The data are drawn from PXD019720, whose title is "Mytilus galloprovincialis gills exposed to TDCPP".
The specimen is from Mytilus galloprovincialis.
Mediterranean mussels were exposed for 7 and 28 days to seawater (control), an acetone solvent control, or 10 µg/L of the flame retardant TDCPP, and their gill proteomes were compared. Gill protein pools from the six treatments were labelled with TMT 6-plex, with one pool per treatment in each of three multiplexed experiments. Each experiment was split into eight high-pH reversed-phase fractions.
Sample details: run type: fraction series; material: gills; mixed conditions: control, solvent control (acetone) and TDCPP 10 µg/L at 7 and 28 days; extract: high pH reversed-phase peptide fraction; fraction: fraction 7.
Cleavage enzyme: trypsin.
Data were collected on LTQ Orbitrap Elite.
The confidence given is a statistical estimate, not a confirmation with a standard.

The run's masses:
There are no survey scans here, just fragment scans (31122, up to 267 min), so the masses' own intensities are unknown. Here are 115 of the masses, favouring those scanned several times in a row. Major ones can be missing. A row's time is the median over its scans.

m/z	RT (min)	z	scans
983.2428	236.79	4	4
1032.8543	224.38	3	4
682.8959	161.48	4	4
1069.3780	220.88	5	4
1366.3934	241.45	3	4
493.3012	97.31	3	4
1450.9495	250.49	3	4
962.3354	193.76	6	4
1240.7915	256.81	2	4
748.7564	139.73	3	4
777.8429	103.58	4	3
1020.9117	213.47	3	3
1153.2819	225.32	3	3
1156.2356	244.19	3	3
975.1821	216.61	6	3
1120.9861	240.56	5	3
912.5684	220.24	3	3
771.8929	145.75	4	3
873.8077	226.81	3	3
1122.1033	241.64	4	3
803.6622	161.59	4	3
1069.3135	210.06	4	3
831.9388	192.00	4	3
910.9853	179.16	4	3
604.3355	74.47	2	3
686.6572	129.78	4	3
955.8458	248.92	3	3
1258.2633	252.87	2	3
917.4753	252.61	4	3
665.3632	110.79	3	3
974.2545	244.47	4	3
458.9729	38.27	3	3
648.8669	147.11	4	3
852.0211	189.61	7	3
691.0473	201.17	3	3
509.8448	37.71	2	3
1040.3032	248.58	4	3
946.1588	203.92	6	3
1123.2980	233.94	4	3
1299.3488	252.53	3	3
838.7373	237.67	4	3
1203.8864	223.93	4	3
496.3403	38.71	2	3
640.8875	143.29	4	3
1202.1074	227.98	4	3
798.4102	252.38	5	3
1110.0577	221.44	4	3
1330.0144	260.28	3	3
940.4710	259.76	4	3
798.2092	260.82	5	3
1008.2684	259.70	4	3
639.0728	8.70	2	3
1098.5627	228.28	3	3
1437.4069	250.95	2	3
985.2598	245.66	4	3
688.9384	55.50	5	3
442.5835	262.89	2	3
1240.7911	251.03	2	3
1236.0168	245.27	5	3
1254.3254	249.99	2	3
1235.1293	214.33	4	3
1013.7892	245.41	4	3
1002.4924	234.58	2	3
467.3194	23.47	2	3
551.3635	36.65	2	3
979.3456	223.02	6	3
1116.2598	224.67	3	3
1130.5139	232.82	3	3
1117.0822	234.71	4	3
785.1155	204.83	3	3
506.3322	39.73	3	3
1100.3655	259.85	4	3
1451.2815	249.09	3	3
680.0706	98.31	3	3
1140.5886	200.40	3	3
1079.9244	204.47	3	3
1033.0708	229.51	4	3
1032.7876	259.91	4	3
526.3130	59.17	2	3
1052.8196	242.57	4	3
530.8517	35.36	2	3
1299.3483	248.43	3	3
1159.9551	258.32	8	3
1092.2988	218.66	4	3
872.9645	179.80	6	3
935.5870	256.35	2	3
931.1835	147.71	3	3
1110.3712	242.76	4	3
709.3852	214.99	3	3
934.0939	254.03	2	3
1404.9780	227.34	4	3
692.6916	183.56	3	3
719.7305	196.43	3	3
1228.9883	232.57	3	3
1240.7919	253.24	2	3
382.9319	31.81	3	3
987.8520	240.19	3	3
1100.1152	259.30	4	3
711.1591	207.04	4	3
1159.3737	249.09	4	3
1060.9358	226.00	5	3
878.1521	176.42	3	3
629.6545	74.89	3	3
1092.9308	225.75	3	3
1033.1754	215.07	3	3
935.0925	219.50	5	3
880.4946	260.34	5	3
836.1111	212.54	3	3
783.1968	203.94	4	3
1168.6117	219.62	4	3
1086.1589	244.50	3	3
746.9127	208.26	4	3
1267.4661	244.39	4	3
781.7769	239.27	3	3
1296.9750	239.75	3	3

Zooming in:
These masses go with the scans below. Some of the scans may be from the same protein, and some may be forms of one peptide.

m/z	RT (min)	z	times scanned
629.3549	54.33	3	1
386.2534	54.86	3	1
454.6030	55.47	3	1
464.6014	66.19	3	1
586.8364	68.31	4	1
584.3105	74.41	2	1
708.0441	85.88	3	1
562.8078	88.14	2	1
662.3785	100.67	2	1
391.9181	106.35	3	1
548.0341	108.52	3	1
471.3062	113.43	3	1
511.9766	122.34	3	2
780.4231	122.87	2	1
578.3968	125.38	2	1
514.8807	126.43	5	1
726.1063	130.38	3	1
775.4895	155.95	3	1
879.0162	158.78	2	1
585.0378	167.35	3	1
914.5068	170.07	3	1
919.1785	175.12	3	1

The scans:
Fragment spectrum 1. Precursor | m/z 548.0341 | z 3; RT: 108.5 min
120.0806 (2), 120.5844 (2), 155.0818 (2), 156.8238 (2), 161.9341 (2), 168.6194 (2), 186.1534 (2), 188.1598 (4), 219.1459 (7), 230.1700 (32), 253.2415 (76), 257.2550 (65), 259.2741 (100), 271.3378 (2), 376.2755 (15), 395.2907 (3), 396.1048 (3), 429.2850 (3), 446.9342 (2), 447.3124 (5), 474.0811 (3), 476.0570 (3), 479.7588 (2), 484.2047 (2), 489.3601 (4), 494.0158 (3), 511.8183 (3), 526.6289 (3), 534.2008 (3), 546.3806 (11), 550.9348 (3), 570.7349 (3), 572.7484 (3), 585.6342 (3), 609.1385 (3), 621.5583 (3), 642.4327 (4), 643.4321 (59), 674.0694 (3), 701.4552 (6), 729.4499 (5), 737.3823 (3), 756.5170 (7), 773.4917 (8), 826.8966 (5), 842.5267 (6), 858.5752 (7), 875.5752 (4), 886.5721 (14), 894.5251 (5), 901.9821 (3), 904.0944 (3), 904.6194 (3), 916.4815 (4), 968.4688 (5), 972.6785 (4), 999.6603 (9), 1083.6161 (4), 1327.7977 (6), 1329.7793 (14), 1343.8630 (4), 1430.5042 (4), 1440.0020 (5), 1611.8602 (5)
Matched peaks: 643.4321 y4+ | 230.1700 tag ion | 376.2755 y1+ | 886.5721 b4+ | 546.3806 y3+ | 999.6603 b5+ | 773.4917 b3+ | 756.5170 y5+ | 858.5752 a4+ | 489.3601 y2+
Suggested sequence: (+229.16)-EK(+229.16)GIIPGIK(+229.16) [almost certain]
From: a variant or close relative of Fructose-bisphosphate aldolase (MGAL_10B028849, A0A8B6BVI8)

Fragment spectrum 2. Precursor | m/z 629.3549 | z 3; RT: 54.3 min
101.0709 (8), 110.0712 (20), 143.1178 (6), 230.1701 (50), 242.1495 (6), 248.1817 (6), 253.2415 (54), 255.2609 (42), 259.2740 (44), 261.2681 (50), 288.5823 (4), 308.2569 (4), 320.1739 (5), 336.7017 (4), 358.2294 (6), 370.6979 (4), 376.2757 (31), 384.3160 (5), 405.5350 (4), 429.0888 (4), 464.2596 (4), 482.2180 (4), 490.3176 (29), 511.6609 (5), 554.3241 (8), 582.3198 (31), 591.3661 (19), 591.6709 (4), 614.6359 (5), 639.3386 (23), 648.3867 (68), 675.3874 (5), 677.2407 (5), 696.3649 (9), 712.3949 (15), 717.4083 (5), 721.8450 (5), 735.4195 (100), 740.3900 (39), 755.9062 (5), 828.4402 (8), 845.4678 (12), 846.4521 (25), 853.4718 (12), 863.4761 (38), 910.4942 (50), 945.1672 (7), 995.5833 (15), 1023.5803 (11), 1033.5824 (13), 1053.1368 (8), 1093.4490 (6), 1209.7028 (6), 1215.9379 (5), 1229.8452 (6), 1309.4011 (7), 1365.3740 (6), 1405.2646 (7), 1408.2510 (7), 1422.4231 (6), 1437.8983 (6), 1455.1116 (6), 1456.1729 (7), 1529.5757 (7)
Matched peaks: 735.4195 y5+ | 648.3867 y4+ | 910.4942 b7+ | 230.1701 tag ion | 740.3900 b5+ | 863.4761 y6+ | 376.2757 y1+ | 582.3198 b3+ | 490.3176 y2+ | 846.4521 y6-NH3+ | 639.3386 b4+ | 110.0712 imm. H | 591.3661 y3+ | 712.3949 y12-H2O++ | 995.5833 a8+ | 1033.5824 y8+ | 845.4678 y6-H2O+ | 853.4718 b6+ | 1023.5803 b8+ | 554.3241 a3+ | 101.0709 imm. Q | 358.2294 b1+ | 242.1495 internal LQ | 717.4083 y5-H2O+ | 320.1739 b4++ | 370.6979 b5++
Suggested sequence: (+229.16)-QSHGTIGLQSGTNK(+229.16) [almost certain]
From: Transgelin (MGAL_10B011673, A0A8B6E9J1)

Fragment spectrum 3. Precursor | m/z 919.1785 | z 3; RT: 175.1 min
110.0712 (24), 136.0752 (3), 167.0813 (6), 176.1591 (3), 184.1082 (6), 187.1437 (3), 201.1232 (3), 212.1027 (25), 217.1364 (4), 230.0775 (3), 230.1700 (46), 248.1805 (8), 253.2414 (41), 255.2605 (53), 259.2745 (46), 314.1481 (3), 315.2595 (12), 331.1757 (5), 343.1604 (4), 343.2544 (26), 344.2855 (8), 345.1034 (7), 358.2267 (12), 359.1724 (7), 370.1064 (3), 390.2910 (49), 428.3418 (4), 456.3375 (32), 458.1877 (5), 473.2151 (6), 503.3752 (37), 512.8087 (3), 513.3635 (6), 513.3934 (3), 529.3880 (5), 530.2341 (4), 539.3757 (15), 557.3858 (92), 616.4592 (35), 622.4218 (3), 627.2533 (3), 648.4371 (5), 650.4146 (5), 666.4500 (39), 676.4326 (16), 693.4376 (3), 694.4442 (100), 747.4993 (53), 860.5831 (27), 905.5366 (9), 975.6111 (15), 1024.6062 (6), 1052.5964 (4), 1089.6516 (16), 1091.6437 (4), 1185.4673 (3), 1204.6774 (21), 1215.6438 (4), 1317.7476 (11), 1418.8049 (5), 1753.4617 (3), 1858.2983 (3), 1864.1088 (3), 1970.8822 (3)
Matched peaks: no assignments
Suggested sequence: no reliable match

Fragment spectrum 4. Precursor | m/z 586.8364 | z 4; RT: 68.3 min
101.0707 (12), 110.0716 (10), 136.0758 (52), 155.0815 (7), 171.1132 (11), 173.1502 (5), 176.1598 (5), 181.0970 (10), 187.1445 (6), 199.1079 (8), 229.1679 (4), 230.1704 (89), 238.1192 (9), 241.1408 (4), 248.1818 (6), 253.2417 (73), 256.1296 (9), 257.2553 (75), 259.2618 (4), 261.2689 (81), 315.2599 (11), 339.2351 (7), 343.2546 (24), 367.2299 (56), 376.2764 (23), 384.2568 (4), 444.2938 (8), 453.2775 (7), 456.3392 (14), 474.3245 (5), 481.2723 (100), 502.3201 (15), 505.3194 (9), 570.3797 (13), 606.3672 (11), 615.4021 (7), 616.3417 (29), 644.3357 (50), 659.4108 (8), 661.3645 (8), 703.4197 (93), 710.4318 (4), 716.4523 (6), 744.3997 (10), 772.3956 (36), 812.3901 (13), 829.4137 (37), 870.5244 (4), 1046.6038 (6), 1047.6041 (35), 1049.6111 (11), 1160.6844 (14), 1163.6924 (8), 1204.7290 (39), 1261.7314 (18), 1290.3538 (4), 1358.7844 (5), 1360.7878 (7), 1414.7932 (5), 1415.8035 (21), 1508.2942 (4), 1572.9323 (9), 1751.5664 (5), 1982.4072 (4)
Matched peaks: 481.2723 b2+ | 703.4197 y4+ | 230.1704 tag ion | 367.2299 b1+ | 136.0758 imm. Y | 644.3357 b3+ | 1204.7290 y7+ | 829.4137 b5+ | 772.3956 b4+ | 616.3417 a3+ | 376.2764 y1+ | 502.3201 internal GSK(+229.16) | 812.3901 b5-NH3+ | 101.0707 imm. Q | 606.3672 y3+ | 171.1132 internal IG | 181.0970 internal PT-H2O | 110.0716 imm. H | 744.3997 a4+ | 1572.9323 y11+ | 238.1192 internal GPT-H2O | 256.1296 internal GPT | 505.3194 y2+ | 199.1079 internal PT | 659.4108 y8++ | 339.2351 a1+ | 615.4021 internal IGSK(+229.16) | 453.2775 a2+ | 155.0815 internal GP | 241.1408 b2++
Suggested sequence: (+229.16)-HNYQGPTIGSK(+229.16)PTEK(+229.16) [almost certain]
From: Transgelin (MGAL_10B011673, A0A8B6E9J1)

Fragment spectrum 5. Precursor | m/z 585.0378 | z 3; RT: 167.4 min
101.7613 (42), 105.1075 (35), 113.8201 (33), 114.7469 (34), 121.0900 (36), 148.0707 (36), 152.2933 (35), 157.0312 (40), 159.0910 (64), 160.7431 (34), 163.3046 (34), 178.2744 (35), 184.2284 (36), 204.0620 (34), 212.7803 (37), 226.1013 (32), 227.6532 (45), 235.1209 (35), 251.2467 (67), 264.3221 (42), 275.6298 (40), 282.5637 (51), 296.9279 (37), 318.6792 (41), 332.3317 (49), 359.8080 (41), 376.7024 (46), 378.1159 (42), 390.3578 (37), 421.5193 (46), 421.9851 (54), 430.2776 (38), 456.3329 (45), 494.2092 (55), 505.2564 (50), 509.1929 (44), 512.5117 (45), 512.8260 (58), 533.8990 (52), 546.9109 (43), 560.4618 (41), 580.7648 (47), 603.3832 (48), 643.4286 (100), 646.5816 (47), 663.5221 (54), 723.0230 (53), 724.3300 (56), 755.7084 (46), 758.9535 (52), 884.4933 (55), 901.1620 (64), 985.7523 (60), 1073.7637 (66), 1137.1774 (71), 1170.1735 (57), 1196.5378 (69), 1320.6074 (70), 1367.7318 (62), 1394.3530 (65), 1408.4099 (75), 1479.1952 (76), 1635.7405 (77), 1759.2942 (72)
Matched peaks: 643.4286 y4+ | 884.4933 b6+ | 456.3329 b2+
Suggested sequence: (+229.16)-LLQDQGIIPGIK(+229.16) [highly likely]
From: Fructose-bisphosphate aldolase (MGAL_10B028849, A0A8B6BVI8)

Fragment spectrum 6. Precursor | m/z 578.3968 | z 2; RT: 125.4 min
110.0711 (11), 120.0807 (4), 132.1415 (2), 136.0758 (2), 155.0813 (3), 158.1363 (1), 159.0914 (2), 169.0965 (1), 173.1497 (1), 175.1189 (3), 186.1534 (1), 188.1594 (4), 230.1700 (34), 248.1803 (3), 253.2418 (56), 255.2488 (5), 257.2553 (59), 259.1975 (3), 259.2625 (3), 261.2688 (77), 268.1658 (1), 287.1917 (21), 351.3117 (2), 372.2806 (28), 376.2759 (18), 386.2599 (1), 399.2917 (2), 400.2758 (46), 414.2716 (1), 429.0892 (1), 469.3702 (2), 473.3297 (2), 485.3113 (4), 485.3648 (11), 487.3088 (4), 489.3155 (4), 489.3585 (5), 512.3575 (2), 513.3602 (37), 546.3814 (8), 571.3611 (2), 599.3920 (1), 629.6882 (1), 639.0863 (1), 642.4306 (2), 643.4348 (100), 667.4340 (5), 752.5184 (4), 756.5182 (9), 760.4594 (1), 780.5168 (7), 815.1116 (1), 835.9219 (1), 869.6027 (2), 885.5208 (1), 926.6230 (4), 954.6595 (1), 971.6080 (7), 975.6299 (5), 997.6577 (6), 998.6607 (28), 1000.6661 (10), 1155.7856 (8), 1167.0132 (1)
Relative to scan 1, the neutral mass is about 486.30 Da lighter. Recurring here: scan 1's y1+, y2+, y3+, y4+ and y5+. Moved by the same mass: that scan's b3+ to 287.1917 (b1+ here), b4+ to 400.2758 (b2+ here), b5+ to 513.3602 (b3+ here).
Matched peaks: 643.4348 y4+ | 400.2758 b2+ | 513.3602 b3+ | 230.1700 tag ion | 372.2806 a2+ | 287.1917 b1+ | 376.2759 y1+ | 485.3648 a3+ | 756.5182 y5+ | 1155.7856 precursor+ | 546.3814 y3+ | 780.5168 b6+ | 667.4340 b5+ | 489.3585 y2+ | 752.5184 a6+ | 155.0813 internal PG | 259.1975 a1+ | 869.6027 y6+ | 268.1658 internal IPG
Suggested sequence: (+229.16)-GIIPGIK(+229.16) [almost certain]
From: Fructose-bisphosphate aldolase (MGAL_10B028849, A0A8B6BVI8)

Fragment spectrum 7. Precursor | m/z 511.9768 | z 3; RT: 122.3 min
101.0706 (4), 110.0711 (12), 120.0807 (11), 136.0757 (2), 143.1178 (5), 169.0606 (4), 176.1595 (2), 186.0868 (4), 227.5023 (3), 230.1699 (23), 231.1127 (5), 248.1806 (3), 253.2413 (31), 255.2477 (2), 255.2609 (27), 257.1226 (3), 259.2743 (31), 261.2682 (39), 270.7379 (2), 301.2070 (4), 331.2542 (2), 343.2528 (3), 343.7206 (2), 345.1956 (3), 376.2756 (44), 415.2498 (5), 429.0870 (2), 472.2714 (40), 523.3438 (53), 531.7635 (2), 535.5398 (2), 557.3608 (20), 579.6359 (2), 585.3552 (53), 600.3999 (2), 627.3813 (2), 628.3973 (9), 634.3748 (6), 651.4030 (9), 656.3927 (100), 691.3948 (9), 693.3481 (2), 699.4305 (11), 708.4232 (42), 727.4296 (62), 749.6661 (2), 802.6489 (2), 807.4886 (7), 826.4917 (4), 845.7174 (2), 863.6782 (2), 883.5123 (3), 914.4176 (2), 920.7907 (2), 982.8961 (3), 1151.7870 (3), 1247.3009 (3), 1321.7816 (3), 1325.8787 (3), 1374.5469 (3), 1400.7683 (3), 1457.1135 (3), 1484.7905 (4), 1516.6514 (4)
Matched peaks: 656.3927 b5+ | 727.4296 b6+ | 585.3552 b4+ | 523.3438 y2+ | 376.2756 y1+ | 708.4232 y4+ | 472.2714 b3+ | 230.1699 tag ion | 557.3608 a4+ | 699.4305 a6+ | 120.0807 imm. F | 628.3973 a5+ | 691.3948 y4-NH3+ | 651.4030 y3+ | 807.4886 y5+ | 634.3748 y3-NH3+ | 415.2498 b2+ | 186.0868 internal GQ | 101.0706 imm. Q | 826.4917 b7+ | 301.2070 b1+ | 883.5123 b8+
Suggested sequence: (+229.16)-ANGLAAVGQFK(+229.16) [almost certain]
From: Fructose-bisphosphate aldolase (MGAL_10B028849, A0A8B6BVI8)

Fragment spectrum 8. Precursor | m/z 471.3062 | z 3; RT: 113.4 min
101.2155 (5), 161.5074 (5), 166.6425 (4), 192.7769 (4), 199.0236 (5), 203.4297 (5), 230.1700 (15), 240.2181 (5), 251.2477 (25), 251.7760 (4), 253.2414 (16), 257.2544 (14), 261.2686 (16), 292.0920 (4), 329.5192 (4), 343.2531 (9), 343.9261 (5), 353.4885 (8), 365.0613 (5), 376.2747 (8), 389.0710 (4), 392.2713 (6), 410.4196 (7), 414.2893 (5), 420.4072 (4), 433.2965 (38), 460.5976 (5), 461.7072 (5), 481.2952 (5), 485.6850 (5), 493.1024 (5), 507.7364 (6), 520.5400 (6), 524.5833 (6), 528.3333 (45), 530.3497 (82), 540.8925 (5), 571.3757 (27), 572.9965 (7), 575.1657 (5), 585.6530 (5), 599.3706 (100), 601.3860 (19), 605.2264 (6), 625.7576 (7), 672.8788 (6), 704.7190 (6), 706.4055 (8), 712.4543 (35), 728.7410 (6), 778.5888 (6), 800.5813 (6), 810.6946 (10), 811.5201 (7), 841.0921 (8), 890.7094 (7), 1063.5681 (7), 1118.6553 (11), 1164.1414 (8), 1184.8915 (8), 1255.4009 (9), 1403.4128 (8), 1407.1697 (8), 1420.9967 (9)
Matched peaks: 599.3706 b4+ | 530.3497 y3+ | 528.3333 b3+ | 433.2965 y2+ | 712.4543 b5+ | 571.3757 a4+ | 601.3860 y4+ | 230.1700 tag ion | 343.2531 b1+ | 376.2747 y1+ | 811.5201 b6+ | 414.2893 b2+
Suggested sequence: (+229.16)-IANAIVAPGK(+229.16) [almost certain]
From: Fructose-bisphosphate aldolase (MGAL_10B028849, A0A8B6BVI8)

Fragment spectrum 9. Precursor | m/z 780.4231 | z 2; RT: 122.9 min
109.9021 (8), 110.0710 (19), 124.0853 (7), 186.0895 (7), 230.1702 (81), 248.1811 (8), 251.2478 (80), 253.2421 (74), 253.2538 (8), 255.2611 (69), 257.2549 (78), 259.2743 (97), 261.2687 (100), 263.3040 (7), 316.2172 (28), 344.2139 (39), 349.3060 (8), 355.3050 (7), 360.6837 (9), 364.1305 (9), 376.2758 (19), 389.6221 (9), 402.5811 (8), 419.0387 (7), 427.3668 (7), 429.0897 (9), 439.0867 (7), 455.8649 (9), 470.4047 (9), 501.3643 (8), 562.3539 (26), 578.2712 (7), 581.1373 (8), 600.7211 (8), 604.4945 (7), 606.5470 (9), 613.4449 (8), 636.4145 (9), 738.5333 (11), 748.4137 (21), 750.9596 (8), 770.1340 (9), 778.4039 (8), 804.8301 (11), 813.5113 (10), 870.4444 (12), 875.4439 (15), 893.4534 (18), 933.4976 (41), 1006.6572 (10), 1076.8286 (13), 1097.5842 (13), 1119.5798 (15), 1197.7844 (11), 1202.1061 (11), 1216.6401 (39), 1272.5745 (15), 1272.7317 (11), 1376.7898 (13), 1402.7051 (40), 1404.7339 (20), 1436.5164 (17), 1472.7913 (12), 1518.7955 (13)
Matched peaks: 230.1702 tag ion | 933.4976 y6+ | 344.2139 b1+ | 1216.6401 y8+ | 316.2172 a1+ | 562.3539 y2+ | 748.4137 y4+ | 376.2758 y1+ | 1119.5798 y7+
Suggested sequence: (+229.16)-NPWGQGEWK(+229.16) [almost certain]
From: Calpain-5 (MGAL_10B035565, A0A8B6C5I5)

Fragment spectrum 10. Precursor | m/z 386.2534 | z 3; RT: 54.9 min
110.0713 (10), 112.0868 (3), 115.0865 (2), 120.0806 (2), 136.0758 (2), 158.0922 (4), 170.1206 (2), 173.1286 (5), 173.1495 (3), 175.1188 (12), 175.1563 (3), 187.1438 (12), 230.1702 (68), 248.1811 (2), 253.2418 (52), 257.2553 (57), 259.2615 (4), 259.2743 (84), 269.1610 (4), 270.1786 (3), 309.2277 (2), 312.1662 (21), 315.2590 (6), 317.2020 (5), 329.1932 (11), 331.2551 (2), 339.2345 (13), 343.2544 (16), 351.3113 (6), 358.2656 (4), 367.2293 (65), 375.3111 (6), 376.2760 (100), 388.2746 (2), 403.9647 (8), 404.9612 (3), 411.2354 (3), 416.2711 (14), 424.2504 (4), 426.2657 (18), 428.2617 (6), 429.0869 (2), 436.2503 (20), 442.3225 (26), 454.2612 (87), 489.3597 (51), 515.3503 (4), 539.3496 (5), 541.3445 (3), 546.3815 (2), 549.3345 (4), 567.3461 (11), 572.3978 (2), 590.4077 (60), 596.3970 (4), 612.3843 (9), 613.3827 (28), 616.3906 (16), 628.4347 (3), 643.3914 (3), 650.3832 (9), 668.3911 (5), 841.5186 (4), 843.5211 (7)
Matched peaks: no assignments
Suggested sequence: unknown

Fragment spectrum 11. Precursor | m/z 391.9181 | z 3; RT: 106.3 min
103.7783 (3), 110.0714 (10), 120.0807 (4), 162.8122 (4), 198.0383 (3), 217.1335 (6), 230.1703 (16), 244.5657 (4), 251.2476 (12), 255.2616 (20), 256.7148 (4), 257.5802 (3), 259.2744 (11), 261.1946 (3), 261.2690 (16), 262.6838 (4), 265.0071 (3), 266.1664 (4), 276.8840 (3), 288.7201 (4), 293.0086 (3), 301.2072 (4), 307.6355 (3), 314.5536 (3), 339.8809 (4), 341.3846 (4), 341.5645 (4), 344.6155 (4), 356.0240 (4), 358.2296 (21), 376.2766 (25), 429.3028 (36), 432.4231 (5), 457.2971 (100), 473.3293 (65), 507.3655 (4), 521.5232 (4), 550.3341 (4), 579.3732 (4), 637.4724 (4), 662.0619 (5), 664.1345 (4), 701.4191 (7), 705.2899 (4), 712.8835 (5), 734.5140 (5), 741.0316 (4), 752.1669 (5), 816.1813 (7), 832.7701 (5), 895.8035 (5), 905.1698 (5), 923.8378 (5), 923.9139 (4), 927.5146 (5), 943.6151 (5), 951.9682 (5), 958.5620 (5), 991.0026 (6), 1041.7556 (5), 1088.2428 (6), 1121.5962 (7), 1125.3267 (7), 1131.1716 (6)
Matched peaks: 457.2971 b3+ | 473.3293 y2+ | 429.3028 a3+ | 376.2766 y1+ | 358.2296 b2+ | 230.1703 tag ion | 701.4191 b5+ | 120.0807 imm. F | 301.2072 b1+
Suggested sequence: (+229.16)-AGVPFPK(+229.16) [highly likely]
From: Fructose-bisphosphate aldolase (MGAL_10B028849, A0A8B6BVI8)

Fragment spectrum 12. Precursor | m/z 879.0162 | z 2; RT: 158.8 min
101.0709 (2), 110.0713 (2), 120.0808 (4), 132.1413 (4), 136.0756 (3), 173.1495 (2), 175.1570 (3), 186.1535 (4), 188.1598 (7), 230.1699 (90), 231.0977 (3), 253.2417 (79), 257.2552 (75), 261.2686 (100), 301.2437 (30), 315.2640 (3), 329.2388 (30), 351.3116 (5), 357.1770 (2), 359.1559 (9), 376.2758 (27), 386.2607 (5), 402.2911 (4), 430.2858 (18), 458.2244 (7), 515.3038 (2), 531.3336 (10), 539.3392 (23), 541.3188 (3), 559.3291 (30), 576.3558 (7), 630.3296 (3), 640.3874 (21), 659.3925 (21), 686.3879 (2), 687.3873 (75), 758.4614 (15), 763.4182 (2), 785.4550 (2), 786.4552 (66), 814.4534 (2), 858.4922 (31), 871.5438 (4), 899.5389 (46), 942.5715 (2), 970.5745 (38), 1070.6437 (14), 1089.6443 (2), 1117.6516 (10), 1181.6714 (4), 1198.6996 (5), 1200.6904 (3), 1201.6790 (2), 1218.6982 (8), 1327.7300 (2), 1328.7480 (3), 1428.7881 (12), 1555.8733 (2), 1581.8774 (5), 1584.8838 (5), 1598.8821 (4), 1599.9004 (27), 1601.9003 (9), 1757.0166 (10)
Matched peaks: 230.1699 tag ion | 687.3873 b4+ | 786.4552 b5+ | 899.5389 b6+ | 970.5745 b7+ | 858.4922 y5+ | 559.3291 b3+ | 329.2388 b1+ | 301.2437 a1+ | 376.2758 y1+ | 539.3392 y2+ | 640.3874 y3+ | 659.3925 a4+ | 430.2858 b2+ | 758.4614 a5+ | 1070.6437 y7+ | 1428.7881 y10+ | 1757.0166 precursor+ | 1117.6516 b8+ | 531.3336 a3+ | 359.1559 internal TEQ | 1218.6982 b9+ | 458.2244 internal TEQV | 1198.6996 y8+ | 120.0808 imm. F | 871.5438 a6+ | 1181.6714 y8-NH3+ | 402.2911 a2+ | 231.0977 internal TE | 136.0756 imm. Y | 541.3188 b3-H2O+ | 1200.6904 b9-H2O+ | 1089.6443 a8+ | 101.0709 imm. Q | 357.1770 internal EQV
Suggested sequence: (+229.16)-VTEQVLAFTYK(+229.16) [almost certain]
From: Fructose-bisphosphate aldolase (MGAL_10B028849, A0A8B6BVI8)

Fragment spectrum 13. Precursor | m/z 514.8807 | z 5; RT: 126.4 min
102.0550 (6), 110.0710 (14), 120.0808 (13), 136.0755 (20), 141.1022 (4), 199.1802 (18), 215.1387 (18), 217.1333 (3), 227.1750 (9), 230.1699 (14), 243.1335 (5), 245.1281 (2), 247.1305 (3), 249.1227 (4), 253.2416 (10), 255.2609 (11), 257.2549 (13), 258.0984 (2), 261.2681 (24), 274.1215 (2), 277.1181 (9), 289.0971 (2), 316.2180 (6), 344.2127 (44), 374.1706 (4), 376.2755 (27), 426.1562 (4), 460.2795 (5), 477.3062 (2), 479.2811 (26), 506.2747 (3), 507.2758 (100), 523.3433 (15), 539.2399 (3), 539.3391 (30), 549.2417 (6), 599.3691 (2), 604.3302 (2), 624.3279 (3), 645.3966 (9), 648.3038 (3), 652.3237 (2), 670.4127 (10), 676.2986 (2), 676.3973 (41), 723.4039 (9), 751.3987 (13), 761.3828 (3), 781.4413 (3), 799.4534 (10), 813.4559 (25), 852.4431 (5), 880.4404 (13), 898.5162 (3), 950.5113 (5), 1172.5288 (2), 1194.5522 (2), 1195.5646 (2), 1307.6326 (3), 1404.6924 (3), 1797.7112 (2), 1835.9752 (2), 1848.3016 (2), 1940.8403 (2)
Matched peaks: 507.2758 b2+ | 344.2127 b1+ | 676.3973 y3+ | 539.3391 y2+ | 376.2755 y1+ | 479.2811 a2+ | 813.4559 y4+ | 136.0755 imm. Y | 215.1387 internal EI-CO | 199.1802 internal II-CO | 230.1699 tag ion | 110.0710 imm. H | 751.3987 b4+ | 880.4404 b5+ | 120.0808 imm. F | 723.4039 a4+ | 227.1750 internal II | 277.1181 internal FE | 316.2180 a1+ | 102.0550 imm. E | 950.5113 y5+ | 243.1335 internal EI | 852.4431 a5+ | 426.1562 internal C(+57.02)QH | 374.1706 internal PFE | 249.1227 internal FE-CO | 217.1333 internal PF-CO | 539.2399 internal LC(+57.02)QH | 245.1281 internal PF | 289.0971 internal C(+57.02)Q | 604.3302 b3+ | 274.1215 internal LC(+57.02)
Suggested sequence: (+229.16)-NYPFEIIILC(+57.02)QHHHYK(+229.16) [almost certain]
From: Galectin (A0A0C5Q4G0)

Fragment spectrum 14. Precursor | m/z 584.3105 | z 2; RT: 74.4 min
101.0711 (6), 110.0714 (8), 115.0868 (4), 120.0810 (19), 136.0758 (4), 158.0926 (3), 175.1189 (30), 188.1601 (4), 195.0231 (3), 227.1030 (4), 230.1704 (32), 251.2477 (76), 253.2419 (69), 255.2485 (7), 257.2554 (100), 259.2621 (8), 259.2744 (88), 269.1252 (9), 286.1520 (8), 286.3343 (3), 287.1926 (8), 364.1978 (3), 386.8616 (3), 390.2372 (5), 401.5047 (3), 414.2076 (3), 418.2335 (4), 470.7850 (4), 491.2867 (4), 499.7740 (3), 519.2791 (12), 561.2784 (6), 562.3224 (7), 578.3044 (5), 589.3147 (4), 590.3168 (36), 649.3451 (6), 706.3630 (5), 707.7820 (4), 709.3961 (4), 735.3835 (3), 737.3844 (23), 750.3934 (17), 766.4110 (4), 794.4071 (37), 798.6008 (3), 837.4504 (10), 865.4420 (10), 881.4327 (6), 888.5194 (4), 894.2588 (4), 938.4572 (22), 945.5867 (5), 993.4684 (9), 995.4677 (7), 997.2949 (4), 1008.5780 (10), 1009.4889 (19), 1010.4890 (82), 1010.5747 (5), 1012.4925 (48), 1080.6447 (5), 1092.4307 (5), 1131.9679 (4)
Matched peaks: 794.4071 b6+ | 590.3168 b4+ | 230.1704 tag ion | 175.1189 y1+ | 737.3844 b5+ | 120.0810 imm. F | 750.3934 y7+ | 519.2791 b3+ | 865.4420 b7+ | 837.4504 a7+ | 287.1926 b1+ | 286.1520 y2-NH3+ | 562.3224 a4+ | 561.2784 y5-NH3+ | 101.0711 imm. Q | 881.4327 y8+ | 649.3451 y6+ | 578.3044 y5+ | 390.2372 a2+ | 418.2335 b2+ | 766.4110 a6+ | 491.2867 a3+ | 158.0926 y1-NH3+ | 414.2076 y4-NH3+
Suggested sequence: (+229.16)-GMTAFGAQR [almost certain]
From: Transgelin (MGAL_10B011673, A0A8B6E9J1)

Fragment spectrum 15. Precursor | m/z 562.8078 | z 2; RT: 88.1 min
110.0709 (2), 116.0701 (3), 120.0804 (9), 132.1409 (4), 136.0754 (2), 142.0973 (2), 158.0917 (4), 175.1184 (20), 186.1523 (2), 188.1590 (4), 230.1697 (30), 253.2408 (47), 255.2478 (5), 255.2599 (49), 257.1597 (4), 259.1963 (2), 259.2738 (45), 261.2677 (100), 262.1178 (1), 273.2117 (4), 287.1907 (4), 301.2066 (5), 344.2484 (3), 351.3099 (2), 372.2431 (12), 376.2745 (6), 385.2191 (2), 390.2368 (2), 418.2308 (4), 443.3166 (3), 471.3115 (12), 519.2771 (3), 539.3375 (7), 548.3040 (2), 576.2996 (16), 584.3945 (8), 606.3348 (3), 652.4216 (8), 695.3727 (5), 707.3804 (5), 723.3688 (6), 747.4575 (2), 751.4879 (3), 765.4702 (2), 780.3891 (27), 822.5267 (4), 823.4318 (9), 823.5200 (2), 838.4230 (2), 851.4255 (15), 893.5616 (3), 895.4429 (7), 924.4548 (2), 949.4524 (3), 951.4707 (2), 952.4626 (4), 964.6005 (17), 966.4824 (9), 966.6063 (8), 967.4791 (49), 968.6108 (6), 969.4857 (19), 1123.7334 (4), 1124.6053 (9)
Matched peaks: 230.1697 tag ion | 780.3891 b6+ | 175.1184 y1+ | 576.2996 b4+ | 851.4255 b7+ | 120.0804 imm. F | 823.4318 a7+ | 1124.6053 precursor+ | 723.3688 b5+ | 707.3804 y7+ | 695.3727 a5+ | 158.0917 y1-NH3+ | 257.1597 y2-NH3+ | 287.1907 b1+ | 418.2308 b2+ | 606.3348 y6+ | 519.2771 b3+ | 838.4230 y8+ | 390.2368 a2+ | 385.2191 y4-NH3+ | 548.3040 a4+ | 259.1963 a1+
Suggested sequence: (+229.16)-GMTGFGAVR [almost certain]
From: Transgelin (MGAL_10B011673, A0A8B6E9J1)

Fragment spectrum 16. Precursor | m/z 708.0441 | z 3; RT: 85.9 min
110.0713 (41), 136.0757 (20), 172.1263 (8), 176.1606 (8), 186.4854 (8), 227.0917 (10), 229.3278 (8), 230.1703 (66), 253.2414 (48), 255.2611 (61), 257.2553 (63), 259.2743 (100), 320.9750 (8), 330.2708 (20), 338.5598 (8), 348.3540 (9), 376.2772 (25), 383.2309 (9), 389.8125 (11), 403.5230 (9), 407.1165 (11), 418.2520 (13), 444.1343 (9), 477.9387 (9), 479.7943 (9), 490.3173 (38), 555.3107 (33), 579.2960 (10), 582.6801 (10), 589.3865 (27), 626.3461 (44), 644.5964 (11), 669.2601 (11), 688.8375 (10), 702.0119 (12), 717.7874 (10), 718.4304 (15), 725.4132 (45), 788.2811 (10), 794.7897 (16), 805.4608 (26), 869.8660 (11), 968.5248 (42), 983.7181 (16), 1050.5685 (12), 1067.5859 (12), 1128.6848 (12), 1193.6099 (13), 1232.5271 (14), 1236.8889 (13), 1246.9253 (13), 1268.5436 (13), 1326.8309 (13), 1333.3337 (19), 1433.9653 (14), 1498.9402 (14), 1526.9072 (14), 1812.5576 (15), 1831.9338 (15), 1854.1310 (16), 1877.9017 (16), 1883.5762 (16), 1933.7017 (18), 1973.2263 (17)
Matched peaks: 230.1703 tag ion | 725.4132 b5+ | 626.3461 b4+ | 968.5248 y6+ | 110.0713 imm. H | 490.3173 y2+ | 555.3107 b3+ | 589.3865 y3+ | 805.4608 y5+ | 376.2772 y1+ | 136.0757 imm. Y | 718.4304 y4+ | 418.2520 b2+ | 1067.5859 y7+ | 1050.5685 y7-NH3+
Suggested sequence: (+229.16)-STHAVQDSVYSEVNK(+229.16) [almost certain]
From: protein-tyrosine-phosphatase (MGAL_10B063198, A0A8B6H169)

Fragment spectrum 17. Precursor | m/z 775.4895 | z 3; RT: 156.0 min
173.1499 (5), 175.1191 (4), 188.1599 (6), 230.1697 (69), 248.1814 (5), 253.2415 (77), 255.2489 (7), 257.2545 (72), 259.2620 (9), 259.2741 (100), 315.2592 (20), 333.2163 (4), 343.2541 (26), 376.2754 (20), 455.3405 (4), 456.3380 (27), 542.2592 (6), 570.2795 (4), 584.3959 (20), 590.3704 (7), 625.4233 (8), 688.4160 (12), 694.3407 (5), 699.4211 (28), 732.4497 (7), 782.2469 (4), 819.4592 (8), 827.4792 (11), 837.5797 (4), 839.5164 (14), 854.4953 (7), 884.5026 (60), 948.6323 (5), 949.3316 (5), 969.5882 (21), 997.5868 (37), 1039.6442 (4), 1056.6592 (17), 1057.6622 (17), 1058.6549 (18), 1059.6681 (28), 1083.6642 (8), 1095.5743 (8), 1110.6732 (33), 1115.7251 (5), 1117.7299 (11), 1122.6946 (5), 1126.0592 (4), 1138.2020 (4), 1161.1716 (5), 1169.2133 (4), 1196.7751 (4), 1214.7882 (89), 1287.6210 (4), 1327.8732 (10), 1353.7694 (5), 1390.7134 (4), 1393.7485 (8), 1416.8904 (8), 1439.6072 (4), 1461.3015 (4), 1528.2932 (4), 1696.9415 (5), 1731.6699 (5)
Against scan 5, the neutral mass is about 571.36 Da heavier. The peaks in common include scan 5's b2+ and b6+. Moved by the same mass: scan 5's y4+ to 1214.7882 (y7+ here).
Matched peaks: 1214.7882 y7+ | 230.1697 tag ion | 884.5026 b6+ | 997.5868 b7+ | 1110.6732 b8+ | 699.4211 b4+ | 456.3380 b2+ | 343.2541 b1+ | 969.5882 a7+ | 376.2754 y1+ | 315.2592 a1+ | 584.3959 b3+ | 839.5164 internal PGIK(+229.16)VD | 827.4792 b5+ | 1117.7299 y6+ | 1327.8732 y8+ | 625.4233 internal PGIK(+229.16) | 590.3704 y3+ | 1196.7751 y7-H2O+
Suggested sequence: (+229.16)-LLQDQGIIPGIK(+229.16)VDK(+229.16) [almost certain]
From: Fructose-bisphosphate aldolase (MGAL_10B028849, A0A8B6BVI8)

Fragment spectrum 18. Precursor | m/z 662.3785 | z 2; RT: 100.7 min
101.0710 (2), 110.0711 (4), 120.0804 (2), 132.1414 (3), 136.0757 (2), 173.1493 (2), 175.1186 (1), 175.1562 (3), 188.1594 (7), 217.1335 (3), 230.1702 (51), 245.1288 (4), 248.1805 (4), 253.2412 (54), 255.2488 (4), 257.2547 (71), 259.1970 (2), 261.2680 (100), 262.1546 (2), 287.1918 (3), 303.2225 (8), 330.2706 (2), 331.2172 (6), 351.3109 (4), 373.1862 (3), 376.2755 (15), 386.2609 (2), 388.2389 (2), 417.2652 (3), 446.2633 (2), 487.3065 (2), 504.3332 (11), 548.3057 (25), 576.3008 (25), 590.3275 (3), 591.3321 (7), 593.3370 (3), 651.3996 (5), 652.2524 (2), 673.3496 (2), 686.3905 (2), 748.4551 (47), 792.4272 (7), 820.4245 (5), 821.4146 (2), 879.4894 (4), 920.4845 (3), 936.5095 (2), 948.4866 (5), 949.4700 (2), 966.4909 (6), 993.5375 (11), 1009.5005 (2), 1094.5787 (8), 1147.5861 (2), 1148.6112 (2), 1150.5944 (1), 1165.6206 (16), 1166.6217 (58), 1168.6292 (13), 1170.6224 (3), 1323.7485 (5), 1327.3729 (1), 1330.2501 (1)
Matched peaks: 230.1702 tag ion | 748.4551 y4+ | 548.3057 a4+ | 576.3008 b4+ | 376.2755 y1+ | 504.3332 y2+ | 993.5375 y7+ | 303.2225 a1+ | 792.4272 a6+ | 331.2172 b1+ | 820.4245 b6+ | 948.4866 b7+ | 651.3996 y3+ | 1323.7485 precursor+ | 879.4894 y5+ | 373.1862 internal PFQ | 920.4845 a7+ | 417.2652 a3+ | 388.2389 b2+ | 673.3496 b5+ | 120.0804 imm. F | 487.3065 y2-NH3+ | 101.0710 imm. Q | 936.5095 y6+
Suggested sequence: (+229.16)-TGGMPFQK(+229.16) [almost certain]
From: Galectin (A0A0C5Q4G0)

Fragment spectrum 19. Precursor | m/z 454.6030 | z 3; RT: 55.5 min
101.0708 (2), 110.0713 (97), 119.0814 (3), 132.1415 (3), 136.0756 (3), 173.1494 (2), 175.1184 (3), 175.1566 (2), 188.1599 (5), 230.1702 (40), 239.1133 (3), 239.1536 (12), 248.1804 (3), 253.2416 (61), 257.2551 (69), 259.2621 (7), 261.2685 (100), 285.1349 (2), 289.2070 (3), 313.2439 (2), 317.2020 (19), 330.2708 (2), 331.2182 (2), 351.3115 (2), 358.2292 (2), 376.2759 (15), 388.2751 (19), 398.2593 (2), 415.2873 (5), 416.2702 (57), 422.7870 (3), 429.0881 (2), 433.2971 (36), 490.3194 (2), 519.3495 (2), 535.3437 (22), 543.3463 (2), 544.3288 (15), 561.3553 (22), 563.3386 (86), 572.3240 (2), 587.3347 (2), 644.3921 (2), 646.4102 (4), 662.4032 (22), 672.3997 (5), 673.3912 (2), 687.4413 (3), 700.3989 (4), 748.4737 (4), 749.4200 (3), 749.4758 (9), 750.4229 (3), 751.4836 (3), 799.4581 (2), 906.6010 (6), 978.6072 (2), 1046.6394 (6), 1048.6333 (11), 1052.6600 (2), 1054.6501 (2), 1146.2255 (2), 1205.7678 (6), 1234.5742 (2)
Matched peaks: 110.0713 imm. H | 563.3386 b3+ | 416.2702 b2+ | 230.1702 tag ion | 433.2971 y2+ | 662.4032 y4+ | 535.3437 a3+ | 561.3553 y3+ | 317.2020 b1+ | 388.2751 a2+ | 376.2759 y1+ | 544.3288 y3-NH3+ | 672.3997 a4+ | 415.2873 y2-H2O+ | 700.3989 b4+ | 239.1133 internal HT | 289.2070 a1+ | 285.1349 internal FH | 799.4581 y5+ | 644.3921 y4-H2O+ | 398.2593 b2-H2O+ | 543.3463 y3-H2O+ | 101.0708 imm. Q
Suggested sequence: (+229.16)-SVFHTQGK(+229.16) [almost certain]
From: Calpain-5 (MGAL_10B035565, A0A8B6C5I5)

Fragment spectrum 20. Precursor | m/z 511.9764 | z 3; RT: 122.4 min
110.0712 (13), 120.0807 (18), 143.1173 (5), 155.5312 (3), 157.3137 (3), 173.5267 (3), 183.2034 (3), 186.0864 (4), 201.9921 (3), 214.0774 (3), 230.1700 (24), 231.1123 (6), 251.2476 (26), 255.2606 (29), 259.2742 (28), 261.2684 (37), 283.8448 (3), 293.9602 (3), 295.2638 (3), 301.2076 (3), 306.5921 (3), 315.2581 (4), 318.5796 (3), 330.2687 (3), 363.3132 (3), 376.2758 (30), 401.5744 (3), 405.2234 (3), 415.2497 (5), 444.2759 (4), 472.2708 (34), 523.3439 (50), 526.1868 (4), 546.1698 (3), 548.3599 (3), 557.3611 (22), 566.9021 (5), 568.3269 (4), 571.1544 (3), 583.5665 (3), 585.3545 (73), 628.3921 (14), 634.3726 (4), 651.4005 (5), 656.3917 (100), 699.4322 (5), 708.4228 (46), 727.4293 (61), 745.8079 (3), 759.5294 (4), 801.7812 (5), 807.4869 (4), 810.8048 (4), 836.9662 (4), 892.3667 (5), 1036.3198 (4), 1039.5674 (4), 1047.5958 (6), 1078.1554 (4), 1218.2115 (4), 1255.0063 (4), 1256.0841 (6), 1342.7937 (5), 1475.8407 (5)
The same precursor as scan 7 and at about the same time. Shared peaks include scan 7's b4+, b5+, b6+, y1+, y2+, y3+, y4+ and y5+.
Matched peaks: 656.3917 b5+ | 585.3545 b4+ | 727.4293 b6+ | 523.3439 y2+ | 708.4228 y4+ | 472.2708 b3+ | 376.2758 y1+ | 230.1700 tag ion | 557.3611 a4+ | 120.0807 imm. F | 628.3921 a5+ | 651.4005 y3+ | 415.2497 b2+ | 699.4322 a6+ | 186.0864 internal GQ | 807.4869 y5+ | 634.3726 y3-NH3+ | 444.2759 a3+ | 568.3269 b4-NH3+ | 301.2076 b1+
Suggested sequence: (+229.16)-ANGLAAVGQFK(+229.16) [almost certain]
From: Fructose-bisphosphate aldolase (MGAL_10B028849, A0A8B6BVI8)

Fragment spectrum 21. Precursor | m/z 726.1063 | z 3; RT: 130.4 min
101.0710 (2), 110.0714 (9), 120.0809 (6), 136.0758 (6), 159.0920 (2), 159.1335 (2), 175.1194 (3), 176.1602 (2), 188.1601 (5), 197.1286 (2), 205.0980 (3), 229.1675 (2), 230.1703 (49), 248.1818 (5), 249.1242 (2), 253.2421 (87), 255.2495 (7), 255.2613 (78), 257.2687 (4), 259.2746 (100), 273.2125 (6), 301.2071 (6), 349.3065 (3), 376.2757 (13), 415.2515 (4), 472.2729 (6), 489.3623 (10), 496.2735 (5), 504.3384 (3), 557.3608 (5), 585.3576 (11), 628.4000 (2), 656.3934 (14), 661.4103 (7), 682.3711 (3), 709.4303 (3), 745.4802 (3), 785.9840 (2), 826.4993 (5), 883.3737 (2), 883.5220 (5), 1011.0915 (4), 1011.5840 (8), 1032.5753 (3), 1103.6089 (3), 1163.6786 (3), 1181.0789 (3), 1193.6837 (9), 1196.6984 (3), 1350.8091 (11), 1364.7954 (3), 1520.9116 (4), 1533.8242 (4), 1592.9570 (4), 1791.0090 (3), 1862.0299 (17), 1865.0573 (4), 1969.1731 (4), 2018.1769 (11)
Compared with scan 7, this peptide measures about 642.39 Da heavier. Recurring here: scan 7's b1+, b2+, b3+, b4+, b5+, b7+, b8+ and y1+. Moved by the same mass: scan 7's y4+ to 1350.8091 (y8+ here).
Matched peaks: 230.1703 tag ion | 656.3934 b5+ | 376.2757 y1+ | 1350.8091 y8+ | 585.3576 b4+ | 489.3623 y2+ | 1011.5840 b9+ | 661.4103 y4+ | 273.2125 a1+ | 472.2729 b3+ | 301.2071 b1+ | 120.0809 imm. F | 557.3608 a4+ | 826.4993 b7+ | 883.5220 b8+ | 415.2515 b2+ | 1520.9116 y10+ | 101.0710 imm. Q | 628.4000 a5+
Suggested sequence: (+229.16)-ANGLAAVGQFK(+229.16)GDIK(+229.16) [almost certain]
From: Fructose-bisphosphate aldolase (MGAL_10B028849, A0A8B6BVI8)

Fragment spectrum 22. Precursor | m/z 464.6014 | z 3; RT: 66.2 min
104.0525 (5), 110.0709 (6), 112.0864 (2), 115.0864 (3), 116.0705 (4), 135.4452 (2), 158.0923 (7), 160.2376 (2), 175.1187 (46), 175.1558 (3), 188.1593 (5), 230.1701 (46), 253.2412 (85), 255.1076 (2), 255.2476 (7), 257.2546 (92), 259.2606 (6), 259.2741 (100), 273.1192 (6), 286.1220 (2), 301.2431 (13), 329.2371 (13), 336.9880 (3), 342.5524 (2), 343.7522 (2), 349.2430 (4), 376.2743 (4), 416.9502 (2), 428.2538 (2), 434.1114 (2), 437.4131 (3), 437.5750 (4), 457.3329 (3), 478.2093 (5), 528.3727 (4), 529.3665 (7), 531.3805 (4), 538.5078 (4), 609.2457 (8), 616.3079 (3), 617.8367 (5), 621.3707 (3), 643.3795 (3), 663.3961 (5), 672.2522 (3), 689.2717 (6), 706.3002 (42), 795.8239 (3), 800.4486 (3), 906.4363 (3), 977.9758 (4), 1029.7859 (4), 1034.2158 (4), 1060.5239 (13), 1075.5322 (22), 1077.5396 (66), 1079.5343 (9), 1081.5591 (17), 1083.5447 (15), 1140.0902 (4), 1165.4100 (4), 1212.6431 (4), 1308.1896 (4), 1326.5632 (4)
Matched peaks: 175.1187 y1+ | 230.1701 tag ion | 706.3002 y6+ | 329.2371 b1+ | 301.2431 a1+ | 609.2457 y5+ | 158.0923 y1-NH3+ | 689.2717 y6-NH3+ | 273.1192 y2-NH3+ | 478.2093 y4+ | 104.0525 imm. M | 112.0864 imm. R-NH3 | 343.7522 b2++
Suggested sequence: (+229.16)-VK(+229.16)PMGMDR [almost certain]
From: Transgelin (MGAL_10B011673, A0A8B6E9J1)

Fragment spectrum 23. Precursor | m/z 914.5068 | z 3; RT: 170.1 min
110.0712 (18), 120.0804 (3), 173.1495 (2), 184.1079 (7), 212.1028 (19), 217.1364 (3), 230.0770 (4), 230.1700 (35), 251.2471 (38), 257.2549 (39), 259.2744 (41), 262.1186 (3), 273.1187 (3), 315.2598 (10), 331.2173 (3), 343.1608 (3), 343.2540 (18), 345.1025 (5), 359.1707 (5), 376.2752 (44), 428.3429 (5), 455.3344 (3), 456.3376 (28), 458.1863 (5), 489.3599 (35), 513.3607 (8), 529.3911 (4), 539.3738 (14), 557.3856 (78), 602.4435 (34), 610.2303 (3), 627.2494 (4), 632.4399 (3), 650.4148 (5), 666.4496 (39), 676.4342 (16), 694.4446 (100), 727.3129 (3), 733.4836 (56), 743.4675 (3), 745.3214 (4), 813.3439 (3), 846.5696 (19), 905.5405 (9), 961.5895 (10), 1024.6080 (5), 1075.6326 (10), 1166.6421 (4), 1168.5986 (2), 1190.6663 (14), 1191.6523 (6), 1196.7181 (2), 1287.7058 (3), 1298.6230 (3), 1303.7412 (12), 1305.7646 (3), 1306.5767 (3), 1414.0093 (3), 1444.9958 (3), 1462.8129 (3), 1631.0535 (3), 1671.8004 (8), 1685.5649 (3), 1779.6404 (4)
Matched peaks: 694.4446 b4+ | 557.3856 b3+ | 733.4836 y4+ | 376.2752 y1+ | 666.4496 a4+ | 230.1700 tag ion | 489.3599 y2+ | 602.4435 y3+ | 456.3376 b2+ | 212.1028 internal PN | 846.5696 y5+ | 110.0712 imm. H | 343.2540 b1+ | 676.4342 b4-H2O+ | 1190.6663 y8+ | 539.3738 b3-H2O+ | 1303.7412 y9+ | 315.2598 a1+ | 1075.6326 y7+ | 961.5895 y6+ | 905.5405 b6+ | 184.1079 internal PN-CO | 458.1863 internal LDND | 428.3429 a2+ | 359.1707 internal PNF | 345.1025 internal DND | 230.0770 internal DN | 529.3911 a3+ | 1166.6421 b8+ | 343.1608 internal LDN | 262.1186 internal NF | 120.0804 imm. F | 273.1187 internal GNT
Suggested sequence: (+229.16)-IITHPNFNGNTLDNDIMLIK(+229.16) [almost certain]
From: Trypsin (P00761, Sus scrofa), a common contaminant

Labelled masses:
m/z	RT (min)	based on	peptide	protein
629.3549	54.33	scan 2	(+229.16)-QSHGTIGLQSGTNK(+229.16)	Transgelin (A0A8B6E9J1)
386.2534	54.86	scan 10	unlabelled	-
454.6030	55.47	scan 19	(+229.16)-SVFHTQGK(+229.16)	Calpain-5 (A0A8B6C5I5)
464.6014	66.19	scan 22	(+229.16)-VK(+229.16)PMGMDR	Transgelin (A0A8B6E9J1)
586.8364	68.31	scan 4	(+229.16)-HNYQGPTIGSK(+229.16)PTEK(+229.16)	Transgelin (A0A8B6E9J1)
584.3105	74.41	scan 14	(+229.16)-GMTAFGAQR	Transgelin (A0A8B6E9J1)
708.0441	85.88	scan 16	(+229.16)-STHAVQDSVYSEVNK(+229.16)	protein-tyrosine-phosphatase (A0A8B6H169)
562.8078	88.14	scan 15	(+229.16)-GMTGFGAVR	Transgelin (A0A8B6E9J1)
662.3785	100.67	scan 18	(+229.16)-TGGMPFQK(+229.16)	Galectin (A0A0C5Q4G0)
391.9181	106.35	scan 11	(+229.16)-AGVPFPK(+229.16)	Fructose-bisphosphate aldolase (A0A8B6BVI8)
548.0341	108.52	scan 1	(+229.16)-EK(+229.16)GIIPGIK(+229.16)	a variant or close relative of Fructose-bisphosphate aldolase (A0A8B6BVI8)
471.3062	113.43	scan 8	(+229.16)-IANAIVAPGK(+229.16)	Fructose-bisphosphate aldolase (A0A8B6BVI8)
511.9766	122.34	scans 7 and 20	(+229.16)-ANGLAAVGQFK(+229.16)	Fructose-bisphosphate aldolase (A0A8B6BVI8)
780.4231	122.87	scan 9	(+229.16)-NPWGQGEWK(+229.16)	Calpain-5 (A0A8B6C5I5)
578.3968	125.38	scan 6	(+229.16)-GIIPGIK(+229.16)	Fructose-bisphosphate aldolase (A0A8B6BVI8)
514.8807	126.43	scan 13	(+229.16)-NYPFEIIILC(+57.02)QHHHYK(+229.16)	Galectin (A0A0C5Q4G0)
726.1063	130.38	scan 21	(+229.16)-ANGLAAVGQFK(+229.16)GDIK(+229.16)	Fructose-bisphosphate aldolase (A0A8B6BVI8)
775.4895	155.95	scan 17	(+229.16)-LLQDQGIIPGIK(+229.16)VDK(+229.16)	Fructose-bisphosphate aldolase (A0A8B6BVI8)
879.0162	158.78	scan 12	(+229.16)-VTEQVLAFTYK(+229.16)	Fructose-bisphosphate aldolase (A0A8B6BVI8)
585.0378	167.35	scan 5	(+229.16)-LLQDQGIIPGIK(+229.16)	Fructose-bisphosphate aldolase (A0A8B6BVI8)
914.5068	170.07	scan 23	(+229.16)-IITHPNFNGNTLDNDIMLIK(+229.16)	Trypsin (P00761) of Sus scrofa, a contaminant
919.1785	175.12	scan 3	unlabelled	-

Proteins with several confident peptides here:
- Scans 1, 5, 6, 7, 8, 11, 12, 17, 20 and 21: 9 peptides of Fructose-bisphosphate aldolase (MGAL_10B028849, A0A8B6BVI8) or of its close relatives.
- Scans 2, 4, 14, 15 and 22: 5 peptides of Transgelin (MGAL_10B011673, A0A8B6E9J1). These scans cover residues 5-12, 145-159, 171-184, 229-237 and 568-576 of its 614 residues.
- Scans 9 and 19: 2 peptides of Calpain-5 (MGAL_10B035565, A0A8B6C5I5). These scans cover residues 44-51 and 293-301 of its 1088 residues.
- Scans 13 and 18: 2 peptides of Galectin (A0A0C5Q4G0). These scans cover residues 86-109 of its 357 residues.